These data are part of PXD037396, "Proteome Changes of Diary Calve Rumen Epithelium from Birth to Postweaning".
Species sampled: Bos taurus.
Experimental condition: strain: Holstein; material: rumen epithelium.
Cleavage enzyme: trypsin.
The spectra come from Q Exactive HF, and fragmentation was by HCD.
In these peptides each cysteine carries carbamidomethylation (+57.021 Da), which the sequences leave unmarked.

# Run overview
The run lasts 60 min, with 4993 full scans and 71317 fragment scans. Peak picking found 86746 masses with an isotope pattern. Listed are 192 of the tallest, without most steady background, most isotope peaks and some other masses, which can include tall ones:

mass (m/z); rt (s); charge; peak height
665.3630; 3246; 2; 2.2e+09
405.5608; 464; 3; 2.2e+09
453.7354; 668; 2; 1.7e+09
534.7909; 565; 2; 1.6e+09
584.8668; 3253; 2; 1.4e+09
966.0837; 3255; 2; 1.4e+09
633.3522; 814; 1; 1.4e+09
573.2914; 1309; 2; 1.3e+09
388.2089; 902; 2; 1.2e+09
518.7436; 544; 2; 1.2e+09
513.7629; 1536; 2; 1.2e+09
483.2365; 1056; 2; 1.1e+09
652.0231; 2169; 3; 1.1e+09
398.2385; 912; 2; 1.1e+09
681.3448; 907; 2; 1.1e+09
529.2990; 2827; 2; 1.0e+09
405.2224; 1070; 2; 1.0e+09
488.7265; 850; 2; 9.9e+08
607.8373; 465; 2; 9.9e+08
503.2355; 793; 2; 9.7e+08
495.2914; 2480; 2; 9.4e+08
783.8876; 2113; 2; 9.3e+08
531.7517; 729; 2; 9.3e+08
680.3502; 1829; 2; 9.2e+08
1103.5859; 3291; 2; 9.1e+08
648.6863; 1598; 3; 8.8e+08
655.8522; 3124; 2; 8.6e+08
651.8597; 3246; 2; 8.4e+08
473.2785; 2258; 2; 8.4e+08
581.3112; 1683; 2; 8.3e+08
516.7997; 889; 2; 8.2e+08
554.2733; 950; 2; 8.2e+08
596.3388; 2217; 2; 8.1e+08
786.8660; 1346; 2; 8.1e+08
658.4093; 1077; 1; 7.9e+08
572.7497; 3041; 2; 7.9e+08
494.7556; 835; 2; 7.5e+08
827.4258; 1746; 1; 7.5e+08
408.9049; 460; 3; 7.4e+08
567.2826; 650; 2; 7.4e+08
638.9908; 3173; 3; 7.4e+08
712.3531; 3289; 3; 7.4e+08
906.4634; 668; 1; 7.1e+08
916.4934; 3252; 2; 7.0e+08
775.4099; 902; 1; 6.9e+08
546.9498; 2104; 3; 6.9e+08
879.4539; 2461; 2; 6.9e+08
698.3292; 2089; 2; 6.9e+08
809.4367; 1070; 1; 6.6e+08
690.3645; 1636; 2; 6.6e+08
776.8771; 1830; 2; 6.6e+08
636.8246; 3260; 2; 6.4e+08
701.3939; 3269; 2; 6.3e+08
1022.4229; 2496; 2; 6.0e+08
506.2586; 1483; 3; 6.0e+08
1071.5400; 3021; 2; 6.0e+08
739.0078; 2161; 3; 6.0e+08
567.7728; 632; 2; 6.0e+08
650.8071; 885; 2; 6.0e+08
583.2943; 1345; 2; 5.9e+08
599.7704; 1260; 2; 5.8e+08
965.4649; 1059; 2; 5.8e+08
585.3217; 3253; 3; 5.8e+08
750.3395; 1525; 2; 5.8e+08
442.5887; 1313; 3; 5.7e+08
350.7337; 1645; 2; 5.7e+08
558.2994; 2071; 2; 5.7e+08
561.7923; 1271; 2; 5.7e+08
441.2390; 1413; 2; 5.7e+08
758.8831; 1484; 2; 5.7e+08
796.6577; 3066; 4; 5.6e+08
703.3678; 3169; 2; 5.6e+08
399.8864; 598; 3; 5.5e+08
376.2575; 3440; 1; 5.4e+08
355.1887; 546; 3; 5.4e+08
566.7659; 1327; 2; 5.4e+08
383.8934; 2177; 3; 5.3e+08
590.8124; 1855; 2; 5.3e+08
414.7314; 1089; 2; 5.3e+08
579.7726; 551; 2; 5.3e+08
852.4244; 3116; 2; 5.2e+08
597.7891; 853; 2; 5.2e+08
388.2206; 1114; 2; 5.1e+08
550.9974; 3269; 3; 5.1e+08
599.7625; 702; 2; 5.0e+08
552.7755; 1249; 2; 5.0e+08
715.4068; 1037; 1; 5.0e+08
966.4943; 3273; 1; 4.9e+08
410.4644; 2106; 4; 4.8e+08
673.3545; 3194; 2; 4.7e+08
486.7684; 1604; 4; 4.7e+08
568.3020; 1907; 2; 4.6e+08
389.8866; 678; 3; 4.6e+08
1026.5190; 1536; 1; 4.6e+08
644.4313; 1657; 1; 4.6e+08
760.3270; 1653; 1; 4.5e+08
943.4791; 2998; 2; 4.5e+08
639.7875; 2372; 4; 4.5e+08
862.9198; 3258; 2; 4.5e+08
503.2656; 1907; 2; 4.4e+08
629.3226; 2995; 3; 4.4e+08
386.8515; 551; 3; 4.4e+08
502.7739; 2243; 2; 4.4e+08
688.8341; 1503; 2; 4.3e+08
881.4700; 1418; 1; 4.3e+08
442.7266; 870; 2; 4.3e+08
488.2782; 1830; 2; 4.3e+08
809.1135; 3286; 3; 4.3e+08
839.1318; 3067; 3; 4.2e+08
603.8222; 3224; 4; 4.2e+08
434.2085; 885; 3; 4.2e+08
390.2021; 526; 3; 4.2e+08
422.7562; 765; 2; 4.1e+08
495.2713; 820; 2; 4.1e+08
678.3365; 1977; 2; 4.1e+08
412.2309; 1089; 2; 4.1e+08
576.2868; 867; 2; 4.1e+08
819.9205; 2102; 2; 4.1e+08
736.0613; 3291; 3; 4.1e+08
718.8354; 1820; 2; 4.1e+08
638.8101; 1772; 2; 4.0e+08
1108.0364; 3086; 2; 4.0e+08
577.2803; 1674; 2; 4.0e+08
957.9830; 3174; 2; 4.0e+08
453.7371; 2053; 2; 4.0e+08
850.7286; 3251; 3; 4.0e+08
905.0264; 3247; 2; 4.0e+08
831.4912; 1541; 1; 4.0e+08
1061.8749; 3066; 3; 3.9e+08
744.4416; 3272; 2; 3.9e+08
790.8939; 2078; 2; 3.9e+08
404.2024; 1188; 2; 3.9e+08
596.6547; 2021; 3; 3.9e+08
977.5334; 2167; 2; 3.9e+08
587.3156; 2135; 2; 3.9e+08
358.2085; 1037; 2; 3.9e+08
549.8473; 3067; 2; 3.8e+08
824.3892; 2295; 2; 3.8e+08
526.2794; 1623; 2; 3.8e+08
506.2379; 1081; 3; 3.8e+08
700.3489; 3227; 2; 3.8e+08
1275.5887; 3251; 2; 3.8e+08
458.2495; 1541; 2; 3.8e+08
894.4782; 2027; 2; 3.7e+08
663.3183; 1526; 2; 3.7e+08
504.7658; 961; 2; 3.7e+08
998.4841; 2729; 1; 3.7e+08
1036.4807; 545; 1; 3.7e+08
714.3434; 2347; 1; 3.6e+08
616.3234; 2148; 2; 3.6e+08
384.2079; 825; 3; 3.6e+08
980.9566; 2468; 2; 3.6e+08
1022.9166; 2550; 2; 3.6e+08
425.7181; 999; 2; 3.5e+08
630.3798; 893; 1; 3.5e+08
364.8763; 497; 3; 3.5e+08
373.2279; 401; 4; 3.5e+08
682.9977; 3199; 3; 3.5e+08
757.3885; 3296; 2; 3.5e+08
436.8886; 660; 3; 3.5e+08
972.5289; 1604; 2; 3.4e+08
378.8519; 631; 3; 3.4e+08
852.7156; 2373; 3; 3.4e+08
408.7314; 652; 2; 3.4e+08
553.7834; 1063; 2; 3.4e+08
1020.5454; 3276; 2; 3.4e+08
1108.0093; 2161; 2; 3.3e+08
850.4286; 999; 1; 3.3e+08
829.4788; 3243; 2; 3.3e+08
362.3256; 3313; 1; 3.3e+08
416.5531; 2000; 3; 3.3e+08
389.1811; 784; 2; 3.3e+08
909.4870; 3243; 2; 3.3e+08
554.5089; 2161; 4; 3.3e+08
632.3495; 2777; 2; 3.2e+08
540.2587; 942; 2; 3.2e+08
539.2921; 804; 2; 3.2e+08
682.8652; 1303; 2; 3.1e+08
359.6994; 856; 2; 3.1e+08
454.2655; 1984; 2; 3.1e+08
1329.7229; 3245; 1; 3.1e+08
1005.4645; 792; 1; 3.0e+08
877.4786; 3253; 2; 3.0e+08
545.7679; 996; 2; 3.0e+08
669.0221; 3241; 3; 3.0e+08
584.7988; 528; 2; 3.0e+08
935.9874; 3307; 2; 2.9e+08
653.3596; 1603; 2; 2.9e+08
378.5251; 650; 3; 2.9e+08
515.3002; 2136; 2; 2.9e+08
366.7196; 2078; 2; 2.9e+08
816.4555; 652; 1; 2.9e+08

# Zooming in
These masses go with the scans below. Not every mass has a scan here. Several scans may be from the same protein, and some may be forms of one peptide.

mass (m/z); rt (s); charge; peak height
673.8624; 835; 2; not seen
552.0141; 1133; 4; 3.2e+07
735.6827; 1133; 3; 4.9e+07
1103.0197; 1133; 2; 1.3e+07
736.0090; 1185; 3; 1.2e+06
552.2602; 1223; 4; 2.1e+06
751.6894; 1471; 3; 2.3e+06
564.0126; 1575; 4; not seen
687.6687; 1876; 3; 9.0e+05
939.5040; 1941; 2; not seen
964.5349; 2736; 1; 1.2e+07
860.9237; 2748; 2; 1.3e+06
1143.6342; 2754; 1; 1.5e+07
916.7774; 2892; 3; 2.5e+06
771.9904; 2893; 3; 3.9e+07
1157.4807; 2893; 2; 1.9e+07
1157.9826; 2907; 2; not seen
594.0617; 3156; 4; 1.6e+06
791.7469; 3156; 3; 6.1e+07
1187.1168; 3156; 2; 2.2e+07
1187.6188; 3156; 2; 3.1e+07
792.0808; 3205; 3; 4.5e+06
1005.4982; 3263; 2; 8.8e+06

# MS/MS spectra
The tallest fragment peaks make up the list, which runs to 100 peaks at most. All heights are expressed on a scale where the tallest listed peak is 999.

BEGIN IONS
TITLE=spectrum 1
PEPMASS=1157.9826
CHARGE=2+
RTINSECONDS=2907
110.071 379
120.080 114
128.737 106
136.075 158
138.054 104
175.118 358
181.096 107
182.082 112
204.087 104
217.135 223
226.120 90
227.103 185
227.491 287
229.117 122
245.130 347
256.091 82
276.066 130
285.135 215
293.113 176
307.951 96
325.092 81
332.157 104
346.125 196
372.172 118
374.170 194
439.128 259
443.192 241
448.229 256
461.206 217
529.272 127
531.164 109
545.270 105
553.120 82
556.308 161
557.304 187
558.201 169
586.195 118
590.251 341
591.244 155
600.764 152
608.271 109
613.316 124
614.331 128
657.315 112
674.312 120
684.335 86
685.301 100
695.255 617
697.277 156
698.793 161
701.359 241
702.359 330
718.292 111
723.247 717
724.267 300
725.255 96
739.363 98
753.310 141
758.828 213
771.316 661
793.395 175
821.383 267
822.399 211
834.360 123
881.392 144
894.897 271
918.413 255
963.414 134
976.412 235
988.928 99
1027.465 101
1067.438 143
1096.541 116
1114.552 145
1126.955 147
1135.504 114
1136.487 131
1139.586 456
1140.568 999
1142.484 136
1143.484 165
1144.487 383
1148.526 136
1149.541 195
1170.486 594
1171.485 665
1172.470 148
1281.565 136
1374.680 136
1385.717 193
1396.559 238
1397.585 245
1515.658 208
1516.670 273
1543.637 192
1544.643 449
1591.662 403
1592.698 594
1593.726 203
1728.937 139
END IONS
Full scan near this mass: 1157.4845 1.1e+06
Matched peaks: 182.082 y1+, 771.316 y6+, 1144.487 y9+, 1281.565 y10+, 439.128 b3+, 586.195 b4+, 723.247 b5+, 976.412 b8+, 1170.486 b10+, 1396.559 b12+, 698.793 b12++, 1543.637 b13+, 293.113 y2-H2O+, 753.310 y6-H2O+, 558.201 a4+, 1142.484 a10+, 1515.658 a13+, 346.125 internal SEE, 374.170 internal PEF, 448.229 internal PGVGH, 461.206 internal PFSE, 110.071 imm H, 120.080 imm F, 136.075 imm Y, 1143.484 a10+ 13C, 1171.485 b10+ 13C, 1516.670 a13+ 13C, 1544.643 b13+ 13C
First choice: YCDFHPGVGHPEFPFSEEY at M+1
Estimated confidence: 99%
Source protein: Aldo-keto reductase family 1 member C4 (LOC782061, G3X7D7)

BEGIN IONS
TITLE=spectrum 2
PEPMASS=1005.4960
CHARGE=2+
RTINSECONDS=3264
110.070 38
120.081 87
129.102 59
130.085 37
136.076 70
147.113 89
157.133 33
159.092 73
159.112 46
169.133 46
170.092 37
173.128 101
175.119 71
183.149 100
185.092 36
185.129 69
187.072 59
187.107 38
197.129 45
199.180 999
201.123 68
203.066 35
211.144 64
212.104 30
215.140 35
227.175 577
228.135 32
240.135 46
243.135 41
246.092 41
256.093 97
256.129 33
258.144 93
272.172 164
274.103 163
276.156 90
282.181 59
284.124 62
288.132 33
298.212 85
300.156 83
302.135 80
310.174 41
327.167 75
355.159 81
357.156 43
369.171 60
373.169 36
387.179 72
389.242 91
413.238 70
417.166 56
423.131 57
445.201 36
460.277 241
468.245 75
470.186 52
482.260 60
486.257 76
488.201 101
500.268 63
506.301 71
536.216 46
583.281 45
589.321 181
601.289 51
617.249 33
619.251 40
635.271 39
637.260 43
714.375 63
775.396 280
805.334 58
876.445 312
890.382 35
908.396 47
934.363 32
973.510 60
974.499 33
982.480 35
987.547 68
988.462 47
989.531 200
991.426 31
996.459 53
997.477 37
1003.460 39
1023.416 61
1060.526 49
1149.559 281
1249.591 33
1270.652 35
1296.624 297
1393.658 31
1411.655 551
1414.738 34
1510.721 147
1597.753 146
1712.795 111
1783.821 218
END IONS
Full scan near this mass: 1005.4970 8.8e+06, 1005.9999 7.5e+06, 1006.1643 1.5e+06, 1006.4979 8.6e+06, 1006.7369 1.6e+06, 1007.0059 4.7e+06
Matched peaks: 147.113 y1+, 276.156 y2+, 389.242 y3+, 460.277 y4+, 589.321 y5+, 775.396 y6+, 876.445 y7+, 989.531 y8+, 1149.559 y9+, 1296.624 y10+, 1411.655 y11+, 1510.721 y12+, 1597.753 y13+, 1712.795 y14+, 1783.821 y15+, 227.175 b2+, 298.212 b3+, 413.238 b4+, 500.268 b5+, 129.102 y1-H2O+, 130.085 y1-NH3+, 258.144 y2-H2O+, 1393.658 y11-H2O+, 482.260 b5-H2O+, 1003.460 b9-H2O+, 199.180 a2+, 157.133 internal IA-CO, 159.112 internal SV-CO, 185.129 internal IA, 187.072 internal AD, 187.107 internal SV, 197.129 internal LT-H2O, 203.066 internal DS, 215.140 internal LT, 243.135 internal LE, 256.093 internal ADS-H2O, 274.103 internal ADS, 284.124 internal DSV-H2O, 288.132 internal TW, 300.156 internal IAD, 302.135 internal DSV, 373.169 internal ADSV, 423.131 internal DFC, 536.216 internal DFCL, 120.081 imm F, 159.092 imm W
First choice: LIADSVDFCLTWEALEK
Estimated confidence: 99%
Source protein: Aldo-keto reductase family 1 member C4 (LOC782061, G3X7D7)

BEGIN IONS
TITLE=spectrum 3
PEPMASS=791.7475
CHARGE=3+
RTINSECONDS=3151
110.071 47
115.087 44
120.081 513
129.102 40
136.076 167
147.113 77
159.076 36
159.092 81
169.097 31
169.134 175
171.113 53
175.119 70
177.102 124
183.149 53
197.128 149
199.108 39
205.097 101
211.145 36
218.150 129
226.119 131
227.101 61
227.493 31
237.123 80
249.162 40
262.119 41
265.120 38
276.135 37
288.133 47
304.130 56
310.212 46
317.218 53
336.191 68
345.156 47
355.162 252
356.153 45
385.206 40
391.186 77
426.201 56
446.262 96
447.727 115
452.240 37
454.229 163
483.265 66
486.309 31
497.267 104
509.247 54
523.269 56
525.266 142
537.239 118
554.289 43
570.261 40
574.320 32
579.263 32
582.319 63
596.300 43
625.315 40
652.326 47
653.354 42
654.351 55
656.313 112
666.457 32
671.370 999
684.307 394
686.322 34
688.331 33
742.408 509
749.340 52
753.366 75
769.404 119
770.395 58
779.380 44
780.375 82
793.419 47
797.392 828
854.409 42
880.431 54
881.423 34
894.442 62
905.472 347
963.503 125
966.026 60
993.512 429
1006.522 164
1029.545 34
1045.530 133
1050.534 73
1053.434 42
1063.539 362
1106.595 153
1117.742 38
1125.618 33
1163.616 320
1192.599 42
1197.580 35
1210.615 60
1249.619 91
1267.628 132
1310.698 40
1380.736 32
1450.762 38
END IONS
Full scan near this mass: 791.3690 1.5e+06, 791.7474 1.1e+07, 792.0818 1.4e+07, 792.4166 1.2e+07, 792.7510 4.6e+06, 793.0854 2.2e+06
Matched peaks: 147.113 y1+, 218.150 y2+, 317.218 y3+, 446.262 y4+, 574.320 y5+, 671.370 y6+, 336.191 y6++, 742.408 y7+, 905.472 y8+, 1006.522 y9+, 1063.539 y10+, 1210.615 y11+, 1267.628 y12+, 1380.736 y13+, 537.239 b5+, 684.307 b6+, 797.392 b7+, 894.442 b8+, 447.727 b8++, 993.512 b9+, 497.267 b9++, 1106.595 b10+, 1163.616 b11+, 582.319 b11++, 1310.698 b12+, 129.102 y1-H2O+, 653.354 y6-H2O+, 654.351 y6-NH3+, 1045.530 y10-H2O+, 523.269 y10-H2O++, 1192.599 y11-H2O+, 1249.619 y12-H2O+, 625.315 y12-H2O++, 779.380 b7-H2O+, 780.375 b7-NH3+, 1450.762 b14-H2O+, 509.247 a5+, 656.313 a6+, 159.076 internal GT, 169.097 internal AP, 169.134 internal PV-CO, 171.113 internal LG, 177.102 internal GF-CO, 183.149 internal IP-CO, 197.128 internal PV, 205.097 internal GF, 211.145 internal IP, 226.119 internal PQ, 237.123 internal TY-CO, 262.119 internal GFG, 265.120 internal TY, 310.212 internal IPV, 355.162 internal PQE, 426.201 internal APQE, 454.229 internal PQEV, 525.266 internal PQEVA, 110.071 imm H, 120.081 imm F, 136.076 imm Y
First choice: LNDGHFIPVLGFGTYAPQEVAK
Estimated confidence: 99%
Source protein: Aldo-keto reductase family 1 member C4 (LOC782061, G3X7D7)

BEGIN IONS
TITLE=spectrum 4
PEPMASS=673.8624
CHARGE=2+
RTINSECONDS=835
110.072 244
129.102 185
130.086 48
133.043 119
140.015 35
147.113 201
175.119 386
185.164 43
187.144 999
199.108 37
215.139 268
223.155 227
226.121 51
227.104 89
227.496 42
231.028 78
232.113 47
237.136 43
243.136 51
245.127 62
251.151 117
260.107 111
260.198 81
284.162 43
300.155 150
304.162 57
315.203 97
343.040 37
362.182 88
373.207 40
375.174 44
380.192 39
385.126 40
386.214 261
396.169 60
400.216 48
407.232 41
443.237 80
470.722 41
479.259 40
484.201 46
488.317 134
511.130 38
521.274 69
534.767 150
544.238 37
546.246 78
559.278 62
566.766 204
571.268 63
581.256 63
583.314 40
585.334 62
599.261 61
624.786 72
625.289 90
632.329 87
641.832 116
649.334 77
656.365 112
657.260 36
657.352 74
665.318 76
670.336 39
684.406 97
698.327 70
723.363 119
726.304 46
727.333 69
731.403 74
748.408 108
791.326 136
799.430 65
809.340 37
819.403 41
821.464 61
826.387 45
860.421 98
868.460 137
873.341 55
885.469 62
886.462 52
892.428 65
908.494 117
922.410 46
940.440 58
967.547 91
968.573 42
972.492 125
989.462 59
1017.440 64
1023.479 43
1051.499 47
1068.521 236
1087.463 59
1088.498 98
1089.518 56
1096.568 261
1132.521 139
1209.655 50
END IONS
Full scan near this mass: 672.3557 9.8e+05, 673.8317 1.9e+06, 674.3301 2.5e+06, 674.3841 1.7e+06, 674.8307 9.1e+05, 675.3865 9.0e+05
Matched peaks: 175.119 y1+, 632.329 y5+, 731.403 y6+, 868.460 y7+, 1096.568 y9+, 1209.655 y10+, 251.151 b2+, 380.192 b3+, 479.259 b4+, 362.182 b3-H2O+, 223.155 a2+, 110.072 imm H
First choice: HIEVHVVQETR
Estimated confidence: 98%
Source protein: C-Jun-amino-terminal kinase-interacting protein 4 (SPAG9, A0A3Q1NAH5)

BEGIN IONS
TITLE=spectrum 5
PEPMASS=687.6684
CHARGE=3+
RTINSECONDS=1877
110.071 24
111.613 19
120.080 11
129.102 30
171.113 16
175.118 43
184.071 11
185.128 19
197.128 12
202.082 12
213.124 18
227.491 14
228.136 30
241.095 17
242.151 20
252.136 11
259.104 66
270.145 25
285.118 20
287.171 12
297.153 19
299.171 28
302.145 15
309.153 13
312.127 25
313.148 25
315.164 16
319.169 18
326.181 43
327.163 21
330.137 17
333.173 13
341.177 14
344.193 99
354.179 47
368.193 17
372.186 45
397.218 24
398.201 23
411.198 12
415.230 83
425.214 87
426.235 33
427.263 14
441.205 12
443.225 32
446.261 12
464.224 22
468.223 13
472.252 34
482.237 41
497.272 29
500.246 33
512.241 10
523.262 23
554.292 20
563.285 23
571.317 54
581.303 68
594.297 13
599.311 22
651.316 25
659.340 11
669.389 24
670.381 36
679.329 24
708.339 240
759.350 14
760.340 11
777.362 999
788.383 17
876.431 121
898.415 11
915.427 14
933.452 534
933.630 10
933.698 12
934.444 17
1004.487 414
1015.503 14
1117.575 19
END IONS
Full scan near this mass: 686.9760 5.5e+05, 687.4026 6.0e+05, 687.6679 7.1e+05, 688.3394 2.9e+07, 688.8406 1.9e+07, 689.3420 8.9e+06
Matched peaks: nothing assigned
First choice: unidentified

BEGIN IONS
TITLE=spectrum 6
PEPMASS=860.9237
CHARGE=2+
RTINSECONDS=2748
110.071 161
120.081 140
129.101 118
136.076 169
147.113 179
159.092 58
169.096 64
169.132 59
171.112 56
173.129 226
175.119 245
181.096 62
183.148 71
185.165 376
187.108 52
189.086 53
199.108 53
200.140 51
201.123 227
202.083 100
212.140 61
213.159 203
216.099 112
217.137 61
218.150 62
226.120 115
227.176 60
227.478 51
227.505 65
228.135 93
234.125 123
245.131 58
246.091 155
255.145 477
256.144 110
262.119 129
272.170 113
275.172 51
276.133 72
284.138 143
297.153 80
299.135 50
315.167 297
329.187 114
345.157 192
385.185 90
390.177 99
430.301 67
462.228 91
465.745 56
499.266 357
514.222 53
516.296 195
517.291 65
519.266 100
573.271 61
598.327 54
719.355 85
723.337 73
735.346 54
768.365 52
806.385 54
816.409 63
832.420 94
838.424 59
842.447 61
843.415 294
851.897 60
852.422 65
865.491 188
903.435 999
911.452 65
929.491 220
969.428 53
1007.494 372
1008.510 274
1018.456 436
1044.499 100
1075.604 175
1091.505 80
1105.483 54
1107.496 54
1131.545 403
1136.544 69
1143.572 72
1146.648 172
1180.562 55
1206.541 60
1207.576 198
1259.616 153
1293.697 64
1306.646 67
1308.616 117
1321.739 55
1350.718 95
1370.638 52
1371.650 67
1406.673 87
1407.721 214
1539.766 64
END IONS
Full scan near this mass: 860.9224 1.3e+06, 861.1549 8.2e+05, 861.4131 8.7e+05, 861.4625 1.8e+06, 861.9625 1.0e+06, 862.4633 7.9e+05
Matched peaks: 175.119 y1+, 519.266 y4+, 735.346 y6+, 806.385 y7+, 903.435 y8+, 1018.456 y9+, 1131.545 y10+, 1259.616 y11+, 1406.673 y12+, 201.123 b2+, 315.167 b3+, 462.228 b4+, 297.153 b3-H2O+, 573.271 b5-NH3+, 173.129 a2+, 345.157 internal CAL, 390.177 internal NFQ, 120.081 imm F
First choice: SLNFQIDPATDCALR
Estimated confidence: 99%
Source protein: Protein-glutamine gamma-glutamyltransferase 5 (TGM5, A0A3Q1MID2)
Likely interfering peptide: NSLGGFASTQDTIVALK (2+, m/z 861.46): 147.113 y1+, 202.083 b2+, 430.301 y4+, 1075.604 y10+, 1293.697 y12+, 1350.718 y13+

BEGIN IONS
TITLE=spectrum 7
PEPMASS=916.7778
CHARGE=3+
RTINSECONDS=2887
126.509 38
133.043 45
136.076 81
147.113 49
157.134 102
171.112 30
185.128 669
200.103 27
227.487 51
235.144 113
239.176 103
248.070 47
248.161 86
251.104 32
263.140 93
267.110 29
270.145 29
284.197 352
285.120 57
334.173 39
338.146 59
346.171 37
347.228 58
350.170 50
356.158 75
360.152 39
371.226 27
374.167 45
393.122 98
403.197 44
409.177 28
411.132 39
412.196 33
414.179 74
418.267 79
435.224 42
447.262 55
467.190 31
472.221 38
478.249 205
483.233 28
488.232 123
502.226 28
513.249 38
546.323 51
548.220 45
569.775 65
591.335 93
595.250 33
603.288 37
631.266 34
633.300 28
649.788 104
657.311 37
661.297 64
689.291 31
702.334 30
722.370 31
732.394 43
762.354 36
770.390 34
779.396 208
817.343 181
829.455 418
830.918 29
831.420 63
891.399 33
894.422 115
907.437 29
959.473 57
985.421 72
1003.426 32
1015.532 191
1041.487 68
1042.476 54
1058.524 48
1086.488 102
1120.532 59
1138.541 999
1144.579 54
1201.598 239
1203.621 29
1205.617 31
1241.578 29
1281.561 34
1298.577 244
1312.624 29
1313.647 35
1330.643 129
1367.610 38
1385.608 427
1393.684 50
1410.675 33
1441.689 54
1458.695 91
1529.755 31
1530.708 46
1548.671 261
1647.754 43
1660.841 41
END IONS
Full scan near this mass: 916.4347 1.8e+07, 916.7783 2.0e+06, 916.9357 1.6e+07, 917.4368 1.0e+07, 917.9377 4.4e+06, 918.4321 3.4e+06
Matched peaks: nothing assigned
First choice: unidentified
Part of the spectrum fits: GGSTAQEGEWPWQASLK (2+, m/z 916.43): 147.113 y1+, 347.228 y3+, 374.167 b5+, 418.267 y4+, 502.226 b6+, 546.323 y5+, 631.266 b7+, 829.455 y7+, 1015.532 y8+, 1144.579 y9+, 1201.598 y10+, 1330.643 y11+, 1458.695 y12+

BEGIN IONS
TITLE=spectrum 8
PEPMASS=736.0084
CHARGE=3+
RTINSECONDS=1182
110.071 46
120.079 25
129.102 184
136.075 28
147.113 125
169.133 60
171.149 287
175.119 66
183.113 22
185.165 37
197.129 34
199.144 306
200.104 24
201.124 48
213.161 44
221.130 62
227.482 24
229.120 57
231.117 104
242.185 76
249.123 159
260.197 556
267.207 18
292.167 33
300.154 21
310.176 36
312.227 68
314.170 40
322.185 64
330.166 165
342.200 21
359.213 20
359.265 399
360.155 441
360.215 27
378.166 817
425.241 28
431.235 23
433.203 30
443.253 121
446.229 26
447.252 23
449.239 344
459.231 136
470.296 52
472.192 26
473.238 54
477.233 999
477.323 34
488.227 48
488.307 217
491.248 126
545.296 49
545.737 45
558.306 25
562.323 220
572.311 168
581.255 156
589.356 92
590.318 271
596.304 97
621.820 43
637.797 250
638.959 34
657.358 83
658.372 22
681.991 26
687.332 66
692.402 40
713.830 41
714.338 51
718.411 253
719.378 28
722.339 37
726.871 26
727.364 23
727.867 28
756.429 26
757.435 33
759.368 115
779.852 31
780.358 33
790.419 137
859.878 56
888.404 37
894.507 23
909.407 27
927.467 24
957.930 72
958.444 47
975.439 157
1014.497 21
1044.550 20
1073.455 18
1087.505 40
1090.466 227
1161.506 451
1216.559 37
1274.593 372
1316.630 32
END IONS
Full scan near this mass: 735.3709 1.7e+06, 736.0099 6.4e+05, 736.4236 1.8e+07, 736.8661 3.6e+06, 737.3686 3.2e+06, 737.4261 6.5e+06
Matched peaks: 175.119 y1+, 790.419 y6+, 927.467 y7+, 1087.505 y8+, 1216.559 y9+, 722.339 y11++, 779.852 y12++, 859.878 y13++, 909.407 y14++, 957.930 y15++, 638.959 y15+++, 292.167 b2+, 713.830 y11-NH3++, 110.071 imm H, 136.075 imm Y, 714.338 y11-NH3++ 13C, 780.358 y12++ 13C
First choice: YKPVCN[Deamidated]QVECHPYLNQR
Estimated confidence: 85%
Source protein: Aldo-keto reductase family 1 member C4 (LOC782061, G3X7D7)

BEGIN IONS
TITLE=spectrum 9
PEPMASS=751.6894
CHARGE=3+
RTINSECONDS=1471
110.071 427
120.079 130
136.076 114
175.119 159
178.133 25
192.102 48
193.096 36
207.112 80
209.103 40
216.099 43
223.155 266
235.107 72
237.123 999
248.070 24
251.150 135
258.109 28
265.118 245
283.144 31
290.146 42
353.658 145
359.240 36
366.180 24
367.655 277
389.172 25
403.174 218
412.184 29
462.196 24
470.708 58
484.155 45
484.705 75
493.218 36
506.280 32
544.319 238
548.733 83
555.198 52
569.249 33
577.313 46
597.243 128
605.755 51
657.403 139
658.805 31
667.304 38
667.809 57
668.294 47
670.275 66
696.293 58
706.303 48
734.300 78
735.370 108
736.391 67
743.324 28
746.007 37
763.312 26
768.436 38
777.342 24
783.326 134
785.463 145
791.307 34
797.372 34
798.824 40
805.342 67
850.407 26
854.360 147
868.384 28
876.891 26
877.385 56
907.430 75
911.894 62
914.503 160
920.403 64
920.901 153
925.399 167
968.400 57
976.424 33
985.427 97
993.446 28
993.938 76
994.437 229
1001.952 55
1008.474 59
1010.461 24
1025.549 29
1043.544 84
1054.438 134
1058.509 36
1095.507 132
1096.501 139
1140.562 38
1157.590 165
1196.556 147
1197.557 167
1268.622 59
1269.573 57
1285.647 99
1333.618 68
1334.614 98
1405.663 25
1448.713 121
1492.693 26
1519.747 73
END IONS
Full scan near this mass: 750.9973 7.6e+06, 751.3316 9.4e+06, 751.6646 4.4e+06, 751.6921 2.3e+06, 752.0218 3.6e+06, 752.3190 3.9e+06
Matched peaks: 175.119 y1+, 359.240 y3+, 544.319 y5+, 657.403 y6+, 785.463 y7+, 914.503 y8+, 1043.544 y9+, 1157.590 y10+, 1285.647 y11+, 1448.713 y12+, 1519.747 y13+, 1001.952 y17++, 251.150 b2+, 366.180 b3+, 597.243 b5+, 734.300 b6+, 367.655 b6++, 805.342 b7+, 403.174 b7++, 968.400 b8+, 484.705 b8++, 548.733 b9++, 605.755 b10++, 670.275 b11++, 798.824 b13++, 768.436 y7-NH3+, 1140.562 y10-NH3+, 1268.622 y11-NH3+, 993.446 y17-NH3++, 223.155 a2+, 569.249 a5+, 706.303 a6+, 777.342 a7+, 746.007 parent-NH3+++, 209.103 internal AH, 258.109 internal EQ, 110.071 imm H, 136.076 imm Y
First choice: HIDCAHAYQNEEQIGQAIR
Estimated confidence: 99%
Source protein: Aldo-keto reductase family 1 member C4 (LOC782061, G3X7D7)
Likely interfering peptide: FSSQEAASSFGDDR (2+, m/z 752.32): 235.107 b2+, 290.146 y2+, 462.196 y4+, 696.293 y6+, 783.326 y7+, 854.360 y8+, 925.399 y9+, 1054.438 y10+

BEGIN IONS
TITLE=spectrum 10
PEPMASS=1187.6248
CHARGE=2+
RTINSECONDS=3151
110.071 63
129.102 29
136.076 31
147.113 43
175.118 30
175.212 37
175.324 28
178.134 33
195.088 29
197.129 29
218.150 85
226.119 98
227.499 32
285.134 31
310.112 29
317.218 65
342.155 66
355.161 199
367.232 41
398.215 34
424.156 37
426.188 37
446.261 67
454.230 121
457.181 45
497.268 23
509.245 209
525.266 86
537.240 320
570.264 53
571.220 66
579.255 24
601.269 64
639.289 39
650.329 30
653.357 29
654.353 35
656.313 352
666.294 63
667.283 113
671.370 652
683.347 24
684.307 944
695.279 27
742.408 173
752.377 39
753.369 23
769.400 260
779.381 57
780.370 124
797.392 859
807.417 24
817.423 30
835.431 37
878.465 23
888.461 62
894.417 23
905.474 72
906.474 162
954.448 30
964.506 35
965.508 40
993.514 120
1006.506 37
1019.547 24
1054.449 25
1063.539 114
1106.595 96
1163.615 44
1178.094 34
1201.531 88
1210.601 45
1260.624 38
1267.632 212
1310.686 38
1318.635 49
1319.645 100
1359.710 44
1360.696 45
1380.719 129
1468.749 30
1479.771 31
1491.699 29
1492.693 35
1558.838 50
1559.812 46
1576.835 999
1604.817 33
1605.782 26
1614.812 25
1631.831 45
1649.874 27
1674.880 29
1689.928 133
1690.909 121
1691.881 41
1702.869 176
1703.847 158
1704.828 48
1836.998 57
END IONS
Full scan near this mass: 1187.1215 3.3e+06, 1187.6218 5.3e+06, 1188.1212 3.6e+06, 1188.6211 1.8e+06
Matched peaks: 147.113 y1+, 218.150 y2+, 317.218 y3+, 446.261 y4+, 671.370 y6+, 742.408 y7+, 905.474 y8+, 1006.506 y9+, 1063.539 y10+, 1210.601 y11+, 1267.632 y12+, 1380.719 y13+, 1479.771 y14+, 1576.835 y15+, 1689.928 y16+, 1836.998 y17+, 537.240 b5+, 684.307 b6+, 797.392 b7+, 993.514 b9+, 1106.595 b10+, 1163.615 b11+, 1310.686 b12+, 1468.749 b14+, 1631.831 b15+, 1702.869 b16+, 129.102 y1-H2O+, 653.357 y6-H2O+, 654.353 y6-NH3+, 1558.838 y15-H2O+, 1559.812 y15-NH3+, 666.294 b6-H2O+, 667.283 b6-NH3+, 779.381 b7-H2O+, 780.370 b7-NH3+, 1614.812 b15-NH3+, 807.417 b15-H2O++, 509.245 a5+, 656.313 a6+, 769.400 a7+, 1178.094 parent-H2O++, 195.088 internal GH, 197.129 internal PV, 226.119 internal PQ, 285.134 internal HF, 310.112 internal DGH, 342.155 internal GHF, 355.161 internal PQE, 367.232 internal PVLG, 398.215 internal HFI, 424.156 internal NDGH, 454.230 internal PQEV, 457.181 internal DGHF, 525.266 internal PQEVA, 110.071 imm H, 136.076 imm Y, 906.474 y8+ 13C
First choice: LNDGHFIPVLGFGTYAPQEVAK at M+1
Estimated confidence: 99%
Source protein: Aldo-keto reductase family 1 member C4 (LOC782061, G3X7D7)

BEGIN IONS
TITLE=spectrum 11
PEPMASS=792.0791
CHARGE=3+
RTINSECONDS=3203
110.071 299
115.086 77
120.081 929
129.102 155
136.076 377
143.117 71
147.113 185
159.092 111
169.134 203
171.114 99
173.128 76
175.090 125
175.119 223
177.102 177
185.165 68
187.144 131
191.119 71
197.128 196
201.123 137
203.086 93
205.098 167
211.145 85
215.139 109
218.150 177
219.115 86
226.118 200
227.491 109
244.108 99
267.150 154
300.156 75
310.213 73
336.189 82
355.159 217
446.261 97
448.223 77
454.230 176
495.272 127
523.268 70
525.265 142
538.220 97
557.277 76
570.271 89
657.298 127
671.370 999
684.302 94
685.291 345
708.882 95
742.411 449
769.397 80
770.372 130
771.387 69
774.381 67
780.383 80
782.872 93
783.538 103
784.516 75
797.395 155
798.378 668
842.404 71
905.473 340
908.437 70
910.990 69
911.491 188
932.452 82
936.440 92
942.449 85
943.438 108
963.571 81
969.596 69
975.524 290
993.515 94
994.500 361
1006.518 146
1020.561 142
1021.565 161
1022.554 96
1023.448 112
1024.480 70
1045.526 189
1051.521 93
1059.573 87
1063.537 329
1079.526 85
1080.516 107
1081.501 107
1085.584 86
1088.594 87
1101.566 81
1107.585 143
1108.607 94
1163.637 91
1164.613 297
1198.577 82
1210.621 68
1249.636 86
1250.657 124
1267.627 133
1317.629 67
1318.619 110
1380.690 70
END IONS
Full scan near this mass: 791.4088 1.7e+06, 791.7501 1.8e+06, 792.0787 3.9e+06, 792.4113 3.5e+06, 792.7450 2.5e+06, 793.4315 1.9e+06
Relative to scan 3, this peptide measures about 0.99 Da heavier. Shared peaks include that scan's y6+, y6++, y7+, y8+, y9+, y10+, y11+ and y12+. Shifted by that mass, divided by the ion's charge: scan 3's b6+ to 685.291, b7+ to 798.378, b8++ to 448.223, b9+ to 994.500, b10+ to 1107.585.
Matched peaks: 147.113 y1+, 218.150 y2+, 446.261 y4+, 671.370 y6+, 336.189 y6++, 742.411 y7+, 905.473 y8+, 1006.518 y9+, 1063.537 y10+, 1210.621 y11+, 1267.627 y12+, 1380.690 y13+, 538.220 b5+, 685.291 b6+, 798.378 b7+, 448.223 b8++, 994.500 b9+, 1107.585 b10+, 1164.613 b11+, 129.102 y1-H2O+, 1045.526 y10-H2O+, 523.268 y10-H2O++, 1249.636 y12-H2O+, 201.123 a2+, 657.298 a6+, 143.117 internal LG-CO, 169.134 internal PV-CO, 171.114 internal LG, 177.102 internal GF-CO, 197.128 internal PV, 205.098 internal GF, 211.145 internal IP, 226.118 internal PQ, 300.156 internal EVA, 310.213 internal IPV, 355.159 internal PQE, 454.230 internal PQEV, 495.272 internal HFIP, 525.265 internal PQEVA, 110.071 imm H, 120.081 imm F, 136.076 imm Y
First choice: LN[Deamidated]DGHFIPVLGFGTYAPQEVAK
Estimated confidence: 95%
Source protein: Aldo-keto reductase family 1 member C4 (LOC782061, G3X7D7)

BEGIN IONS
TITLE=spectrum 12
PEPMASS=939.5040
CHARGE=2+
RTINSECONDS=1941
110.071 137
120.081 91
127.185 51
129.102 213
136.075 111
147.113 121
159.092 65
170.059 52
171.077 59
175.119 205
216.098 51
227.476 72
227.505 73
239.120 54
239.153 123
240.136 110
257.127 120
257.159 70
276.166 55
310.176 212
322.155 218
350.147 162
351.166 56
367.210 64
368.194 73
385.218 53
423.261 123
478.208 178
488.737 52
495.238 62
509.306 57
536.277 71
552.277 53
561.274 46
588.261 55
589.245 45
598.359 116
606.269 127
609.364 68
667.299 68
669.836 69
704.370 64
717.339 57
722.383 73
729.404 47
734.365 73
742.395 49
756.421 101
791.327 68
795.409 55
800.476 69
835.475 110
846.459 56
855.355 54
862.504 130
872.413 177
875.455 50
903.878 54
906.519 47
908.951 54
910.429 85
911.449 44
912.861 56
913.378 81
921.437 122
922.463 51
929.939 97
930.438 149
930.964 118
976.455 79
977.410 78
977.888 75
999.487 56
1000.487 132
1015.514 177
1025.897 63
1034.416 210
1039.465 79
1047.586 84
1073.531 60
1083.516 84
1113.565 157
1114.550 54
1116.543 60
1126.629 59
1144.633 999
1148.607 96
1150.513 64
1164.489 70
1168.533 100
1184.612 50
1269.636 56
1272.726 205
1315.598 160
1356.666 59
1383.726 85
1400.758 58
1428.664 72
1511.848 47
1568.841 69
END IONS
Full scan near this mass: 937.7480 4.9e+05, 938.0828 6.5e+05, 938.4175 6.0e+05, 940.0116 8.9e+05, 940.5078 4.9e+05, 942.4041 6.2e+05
Matched peaks: 147.113 y1+, 310.176 y2+, 423.261 y3+, 609.364 y5+, 862.504 y8+, 1047.586 y10+, 1144.633 y11+, 1272.726 y12+, 846.459 y15++, 350.147 b2+, 478.208 b3+, 606.269 b4+, 734.365 b5+, 1073.531 b9+, 1269.636 b11+, 1356.666 b12+, 1568.841 b14+, 129.102 y1-H2O+, 1126.629 y11-H2O+, 1511.848 y14-NH3+, 756.421 y14-NH3++, 588.261 b4-H2O+, 589.245 b4-NH3+, 717.339 b5-NH3+, 999.487 b8-NH3+, 669.836 b12-H2O++, 322.155 a2+, 385.218 internal QQK, 136.075 imm Y, 159.092 imm W
First choice: WYQQKPGQGPVSVIYK
Estimated confidence: 99%
Source protein: Ig-like domain-containing protein (A6QM09)

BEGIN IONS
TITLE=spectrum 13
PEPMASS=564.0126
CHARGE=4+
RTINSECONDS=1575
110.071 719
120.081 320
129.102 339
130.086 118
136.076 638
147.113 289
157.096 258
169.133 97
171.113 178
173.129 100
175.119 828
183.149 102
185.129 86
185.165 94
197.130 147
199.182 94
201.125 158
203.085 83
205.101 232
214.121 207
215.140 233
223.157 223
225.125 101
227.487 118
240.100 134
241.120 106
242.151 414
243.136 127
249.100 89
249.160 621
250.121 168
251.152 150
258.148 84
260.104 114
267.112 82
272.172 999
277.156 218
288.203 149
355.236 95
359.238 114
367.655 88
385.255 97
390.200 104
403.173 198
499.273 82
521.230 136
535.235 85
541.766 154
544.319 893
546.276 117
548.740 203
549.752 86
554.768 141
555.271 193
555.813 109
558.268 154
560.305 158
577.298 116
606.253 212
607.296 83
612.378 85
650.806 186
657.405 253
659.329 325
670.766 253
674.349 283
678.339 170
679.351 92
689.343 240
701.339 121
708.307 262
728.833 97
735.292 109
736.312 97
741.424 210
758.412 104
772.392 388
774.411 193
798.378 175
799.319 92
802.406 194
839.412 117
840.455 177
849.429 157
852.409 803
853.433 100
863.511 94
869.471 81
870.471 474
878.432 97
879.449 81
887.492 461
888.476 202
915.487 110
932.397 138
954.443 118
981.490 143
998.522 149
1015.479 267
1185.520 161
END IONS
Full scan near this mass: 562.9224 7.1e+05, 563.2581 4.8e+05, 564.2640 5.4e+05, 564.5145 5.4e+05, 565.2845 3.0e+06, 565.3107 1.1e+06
Same neutral mass as scan 9, at another charge, but 2 min later. Shared peaks include scan 9's b2+, b6++, b7++, b9++, y1+, y3+, y5+ and y6+.
Matched peaks: 175.119 y1+, 288.203 y2+, 359.238 y3+, 544.319 y5+, 657.405 y6+, 251.152 b2+, 367.655 b6++, 403.173 b7++, 548.740 b9++, 223.157 a2+, 110.071 imm H, 136.076 imm Y
First choice: HIDCAHAYQNEEQIGQAIR
Estimated confidence: 90%
Source protein: Aldo-keto reductase family 1 member C4 (LOC782061, G3X7D7)

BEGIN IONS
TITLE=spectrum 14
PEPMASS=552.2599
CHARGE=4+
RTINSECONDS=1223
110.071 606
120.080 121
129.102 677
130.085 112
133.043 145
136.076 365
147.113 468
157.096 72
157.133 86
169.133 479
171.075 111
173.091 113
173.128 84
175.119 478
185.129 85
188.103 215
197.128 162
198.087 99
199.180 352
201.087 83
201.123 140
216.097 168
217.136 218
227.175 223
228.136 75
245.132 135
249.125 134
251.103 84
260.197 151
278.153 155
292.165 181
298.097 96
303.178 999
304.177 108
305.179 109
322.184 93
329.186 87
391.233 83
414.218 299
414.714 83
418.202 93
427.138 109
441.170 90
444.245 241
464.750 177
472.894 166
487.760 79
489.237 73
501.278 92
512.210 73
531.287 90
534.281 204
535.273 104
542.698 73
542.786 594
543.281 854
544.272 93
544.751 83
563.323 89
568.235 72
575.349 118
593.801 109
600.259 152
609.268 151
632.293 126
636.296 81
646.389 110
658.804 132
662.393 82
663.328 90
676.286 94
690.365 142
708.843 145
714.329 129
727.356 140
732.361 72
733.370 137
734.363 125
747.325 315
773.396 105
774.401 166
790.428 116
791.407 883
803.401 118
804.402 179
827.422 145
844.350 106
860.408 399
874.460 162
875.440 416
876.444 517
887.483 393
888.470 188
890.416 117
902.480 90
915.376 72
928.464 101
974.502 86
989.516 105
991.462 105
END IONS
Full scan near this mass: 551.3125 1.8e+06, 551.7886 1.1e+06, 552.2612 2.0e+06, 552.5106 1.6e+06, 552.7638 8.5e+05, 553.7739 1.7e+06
Matched peaks: 175.119 y1+, 303.178 y2+, 418.202 y3+, 531.287 y4+, 791.407 y6+, 928.464 y7+, 544.751 y8++, 609.268 y9++, 658.804 y10++, 292.165 b2+, 890.416 b7+, 600.259 y9-H2O++, 714.329 y11-NH3++, 427.138 internal ECH, 110.071 imm H, 133.043 imm C(cam), 136.076 imm Y
First choice: YKPVCNQVECHPYLN[Deamidated]QR
Estimated confidence: 98%
Source protein: Aldo-keto reductase family 1 member C4 (LOC782061, G3X7D7)

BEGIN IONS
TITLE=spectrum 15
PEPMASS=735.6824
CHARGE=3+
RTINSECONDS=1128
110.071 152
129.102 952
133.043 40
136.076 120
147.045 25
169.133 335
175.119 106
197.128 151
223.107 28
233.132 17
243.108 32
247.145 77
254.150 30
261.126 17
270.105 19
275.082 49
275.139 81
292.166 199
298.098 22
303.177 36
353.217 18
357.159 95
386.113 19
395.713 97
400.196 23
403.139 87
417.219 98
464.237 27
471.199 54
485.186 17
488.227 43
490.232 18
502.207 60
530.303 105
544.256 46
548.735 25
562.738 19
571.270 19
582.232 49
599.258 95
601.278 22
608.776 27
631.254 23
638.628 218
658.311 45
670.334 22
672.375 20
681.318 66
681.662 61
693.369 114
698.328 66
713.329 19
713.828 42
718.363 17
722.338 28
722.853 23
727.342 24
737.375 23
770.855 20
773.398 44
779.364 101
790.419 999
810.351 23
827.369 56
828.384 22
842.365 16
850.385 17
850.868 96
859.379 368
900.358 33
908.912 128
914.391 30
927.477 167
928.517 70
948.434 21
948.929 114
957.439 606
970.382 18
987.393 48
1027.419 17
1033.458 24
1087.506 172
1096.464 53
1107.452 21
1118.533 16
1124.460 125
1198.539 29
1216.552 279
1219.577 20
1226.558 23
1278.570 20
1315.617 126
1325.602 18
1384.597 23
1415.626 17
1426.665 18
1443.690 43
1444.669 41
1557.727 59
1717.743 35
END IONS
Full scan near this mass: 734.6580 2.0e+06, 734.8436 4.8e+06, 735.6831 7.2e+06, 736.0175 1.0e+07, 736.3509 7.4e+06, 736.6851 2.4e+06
Against scan 8, the neutral mass is about 0.98 Da lighter. Shared peaks include scan 8's b2+, y1+, y6+, y7+, y8+, y9+ and y11++. Shifted by that mass, divided by the ion's charge: that scan's y12++ to 779.364, y13++ to 859.379, y14++ to 908.912, y15++ to 957.439, y15+++ to 638.628.
Matched peaks: 175.119 y1+, 303.177 y2+, 417.219 y3+, 530.303 y4+, 693.369 y5+, 790.419 y6+, 395.713 y6++, 927.477 y7+, 464.237 y7++, 1087.506 y8+, 544.256 y8++, 1216.552 y9+, 608.776 y9++, 1315.617 y10+, 658.311 y10++, 1443.690 y11+, 722.338 y11++, 1557.727 y12+, 779.364 y12++, 1717.743 y13+, 859.379 y13++, 908.912 y14++, 957.439 y15++, 638.628 y15+++, 292.166 b2+, 1118.533 b9+, 1278.570 b10+, 1415.626 b11+, 400.196 y3-NH3+, 773.398 y6-NH3+, 1198.539 y9-H2O+, 1426.665 y11-NH3+, 713.329 y11-H2O++, 713.828 y11-NH3++, 770.855 y12-NH3++, 850.385 y13-H2O++, 850.868 y13-NH3++, 948.434 y15-H2O++, 948.929 y15-NH3++, 275.139 b2-NH3+, 169.133 internal PV-CO, 197.128 internal PV, 243.108 internal NQ, 275.082 internal CN, 298.098 internal CH, 357.159 internal PVC, 403.139 internal CNQ, 471.199 internal PVCN, 502.207 internal VCNQ, 599.258 internal PVCNQ, 698.328 internal PVCNQV, 110.071 imm H, 133.043 imm C(cam), 136.076 imm Y
First choice: YKPVCNQVECHPYLNQR
Estimated confidence: 99%
Source protein: Aldo-keto reductase family 1 member C4 (LOC782061, G3X7D7)

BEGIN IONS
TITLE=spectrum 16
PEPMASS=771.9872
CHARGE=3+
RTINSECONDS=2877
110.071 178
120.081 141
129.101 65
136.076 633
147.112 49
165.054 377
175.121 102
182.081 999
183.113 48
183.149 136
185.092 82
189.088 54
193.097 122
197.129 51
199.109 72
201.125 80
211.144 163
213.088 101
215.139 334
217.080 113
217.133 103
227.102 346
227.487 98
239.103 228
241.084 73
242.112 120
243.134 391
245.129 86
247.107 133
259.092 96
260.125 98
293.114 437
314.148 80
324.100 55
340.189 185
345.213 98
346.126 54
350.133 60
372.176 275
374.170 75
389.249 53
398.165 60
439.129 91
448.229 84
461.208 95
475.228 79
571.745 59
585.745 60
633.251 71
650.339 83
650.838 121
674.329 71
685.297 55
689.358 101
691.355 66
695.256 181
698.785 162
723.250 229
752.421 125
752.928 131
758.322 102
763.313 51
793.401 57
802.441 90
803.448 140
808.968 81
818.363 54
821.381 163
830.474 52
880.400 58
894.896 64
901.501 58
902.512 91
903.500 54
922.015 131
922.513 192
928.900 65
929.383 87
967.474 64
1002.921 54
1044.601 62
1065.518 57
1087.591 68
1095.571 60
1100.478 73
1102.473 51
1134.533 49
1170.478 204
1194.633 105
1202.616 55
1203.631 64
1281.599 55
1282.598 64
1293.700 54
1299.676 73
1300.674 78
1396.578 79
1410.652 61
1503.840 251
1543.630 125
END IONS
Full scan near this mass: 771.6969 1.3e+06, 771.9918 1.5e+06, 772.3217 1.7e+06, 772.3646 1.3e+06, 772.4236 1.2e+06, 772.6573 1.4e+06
Matched peaks: 182.081 y1+, 324.100 b2+, 439.129 b3+, 723.250 b5+, 1170.478 b10+, 585.745 b10++, 1396.578 b12+, 698.785 b12++, 1543.630 b13+, 293.114 y2-H2O+, 763.313 b13-H2O++, 928.900 b16-H2O++, 695.256 a5+, 346.126 internal SEE, 374.170 internal PEF, 448.229 internal PGVGH, 110.071 imm H, 120.081 imm F, 136.076 imm Y
First choice: YCDFHPGVGHPEFPFSEEY
Estimated confidence: 90%
Source protein: Aldo-keto reductase family 1 member C4 (LOC782061, G3X7D7)
Likely interfering peptide: IEEVPELPLVVEDKVEGYKK (3+, m/z 771.76): 147.112 y1+, 243.134 b2+, 372.176 b3+, 1095.571 y9+, 1194.633 y10+, 1293.700 y11+, 1503.840 y13+

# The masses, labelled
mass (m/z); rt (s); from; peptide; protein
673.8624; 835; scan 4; HIEVHVVQETR; SPAG9
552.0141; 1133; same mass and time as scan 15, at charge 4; YKPVCNQVECHPYLNQR; Aldo-keto reductase family 1 member C4 (G3X7D7)
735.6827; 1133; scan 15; YKPVCNQVECHPYLNQR; Aldo-keto reductase family 1 member C4 (G3X7D7)
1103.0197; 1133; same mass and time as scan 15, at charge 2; YKPVCNQVECHPYLNQR; Aldo-keto reductase family 1 member C4 (G3X7D7)
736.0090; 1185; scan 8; YKPVCN[Deamidated]QVECHPYLNQR; Aldo-keto reductase family 1 member C4 (G3X7D7)
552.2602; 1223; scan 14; YKPVCNQVECHPYLN[Deamidated]QR; Aldo-keto reductase family 1 member C4 (G3X7D7)
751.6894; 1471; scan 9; HIDCAHAYQNEEQIGQAIR; Aldo-keto reductase family 1 member C4 (G3X7D7)
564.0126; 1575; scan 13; HIDCAHAYQNEEQIGQAIR; Aldo-keto reductase family 1 member C4 (G3X7D7)
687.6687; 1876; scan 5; no label; -
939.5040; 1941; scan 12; WYQQKPGQGPVSVIYK; Ig-like domain-containing protein (A6QM09)
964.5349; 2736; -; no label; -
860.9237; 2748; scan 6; SLNFQIDPATDCALR; TGM5
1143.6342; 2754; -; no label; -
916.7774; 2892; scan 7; no label; -
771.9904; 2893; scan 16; YCDFHPGVGHPEFPFSEEY; Aldo-keto reductase family 1 member C4 (G3X7D7)
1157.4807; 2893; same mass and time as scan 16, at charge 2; YCDFHPGVGHPEFPFSEEY; Aldo-keto reductase family 1 member C4 (G3X7D7)
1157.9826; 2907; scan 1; YCDFHPGVGHPEFPFSEEY at M+1; Aldo-keto reductase family 1 member C4 (G3X7D7)
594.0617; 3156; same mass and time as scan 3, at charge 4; LNDGHFIPVLGFGTYAPQEVAK; Aldo-keto reductase family 1 member C4 (G3X7D7)
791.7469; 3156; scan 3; LNDGHFIPVLGFGTYAPQEVAK; Aldo-keto reductase family 1 member C4 (G3X7D7)
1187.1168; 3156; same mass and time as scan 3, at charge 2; LNDGHFIPVLGFGTYAPQEVAK; Aldo-keto reductase family 1 member C4 (G3X7D7)
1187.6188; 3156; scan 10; LNDGHFIPVLGFGTYAPQEVAK at M+1; Aldo-keto reductase family 1 member C4 (G3X7D7)
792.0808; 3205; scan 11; LN[Deamidated]DGHFIPVLGFGTYAPQEVAK; Aldo-keto reductase family 1 member C4 (G3X7D7)
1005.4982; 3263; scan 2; LIADSVDFCLTWEALEK; Aldo-keto reductase family 1 member C4 (G3X7D7)

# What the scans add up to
- Scans 1, 2, 3, 8, 9, 10, 11, 13, 14, 15 and 16: 5 peptides of Aldo-keto reductase family 1 member C4 (LOC782061, G3X7D7). These scans cover residues 30-51, 68-86, 157-173, 204-220 and 325-343 of its 343 residues.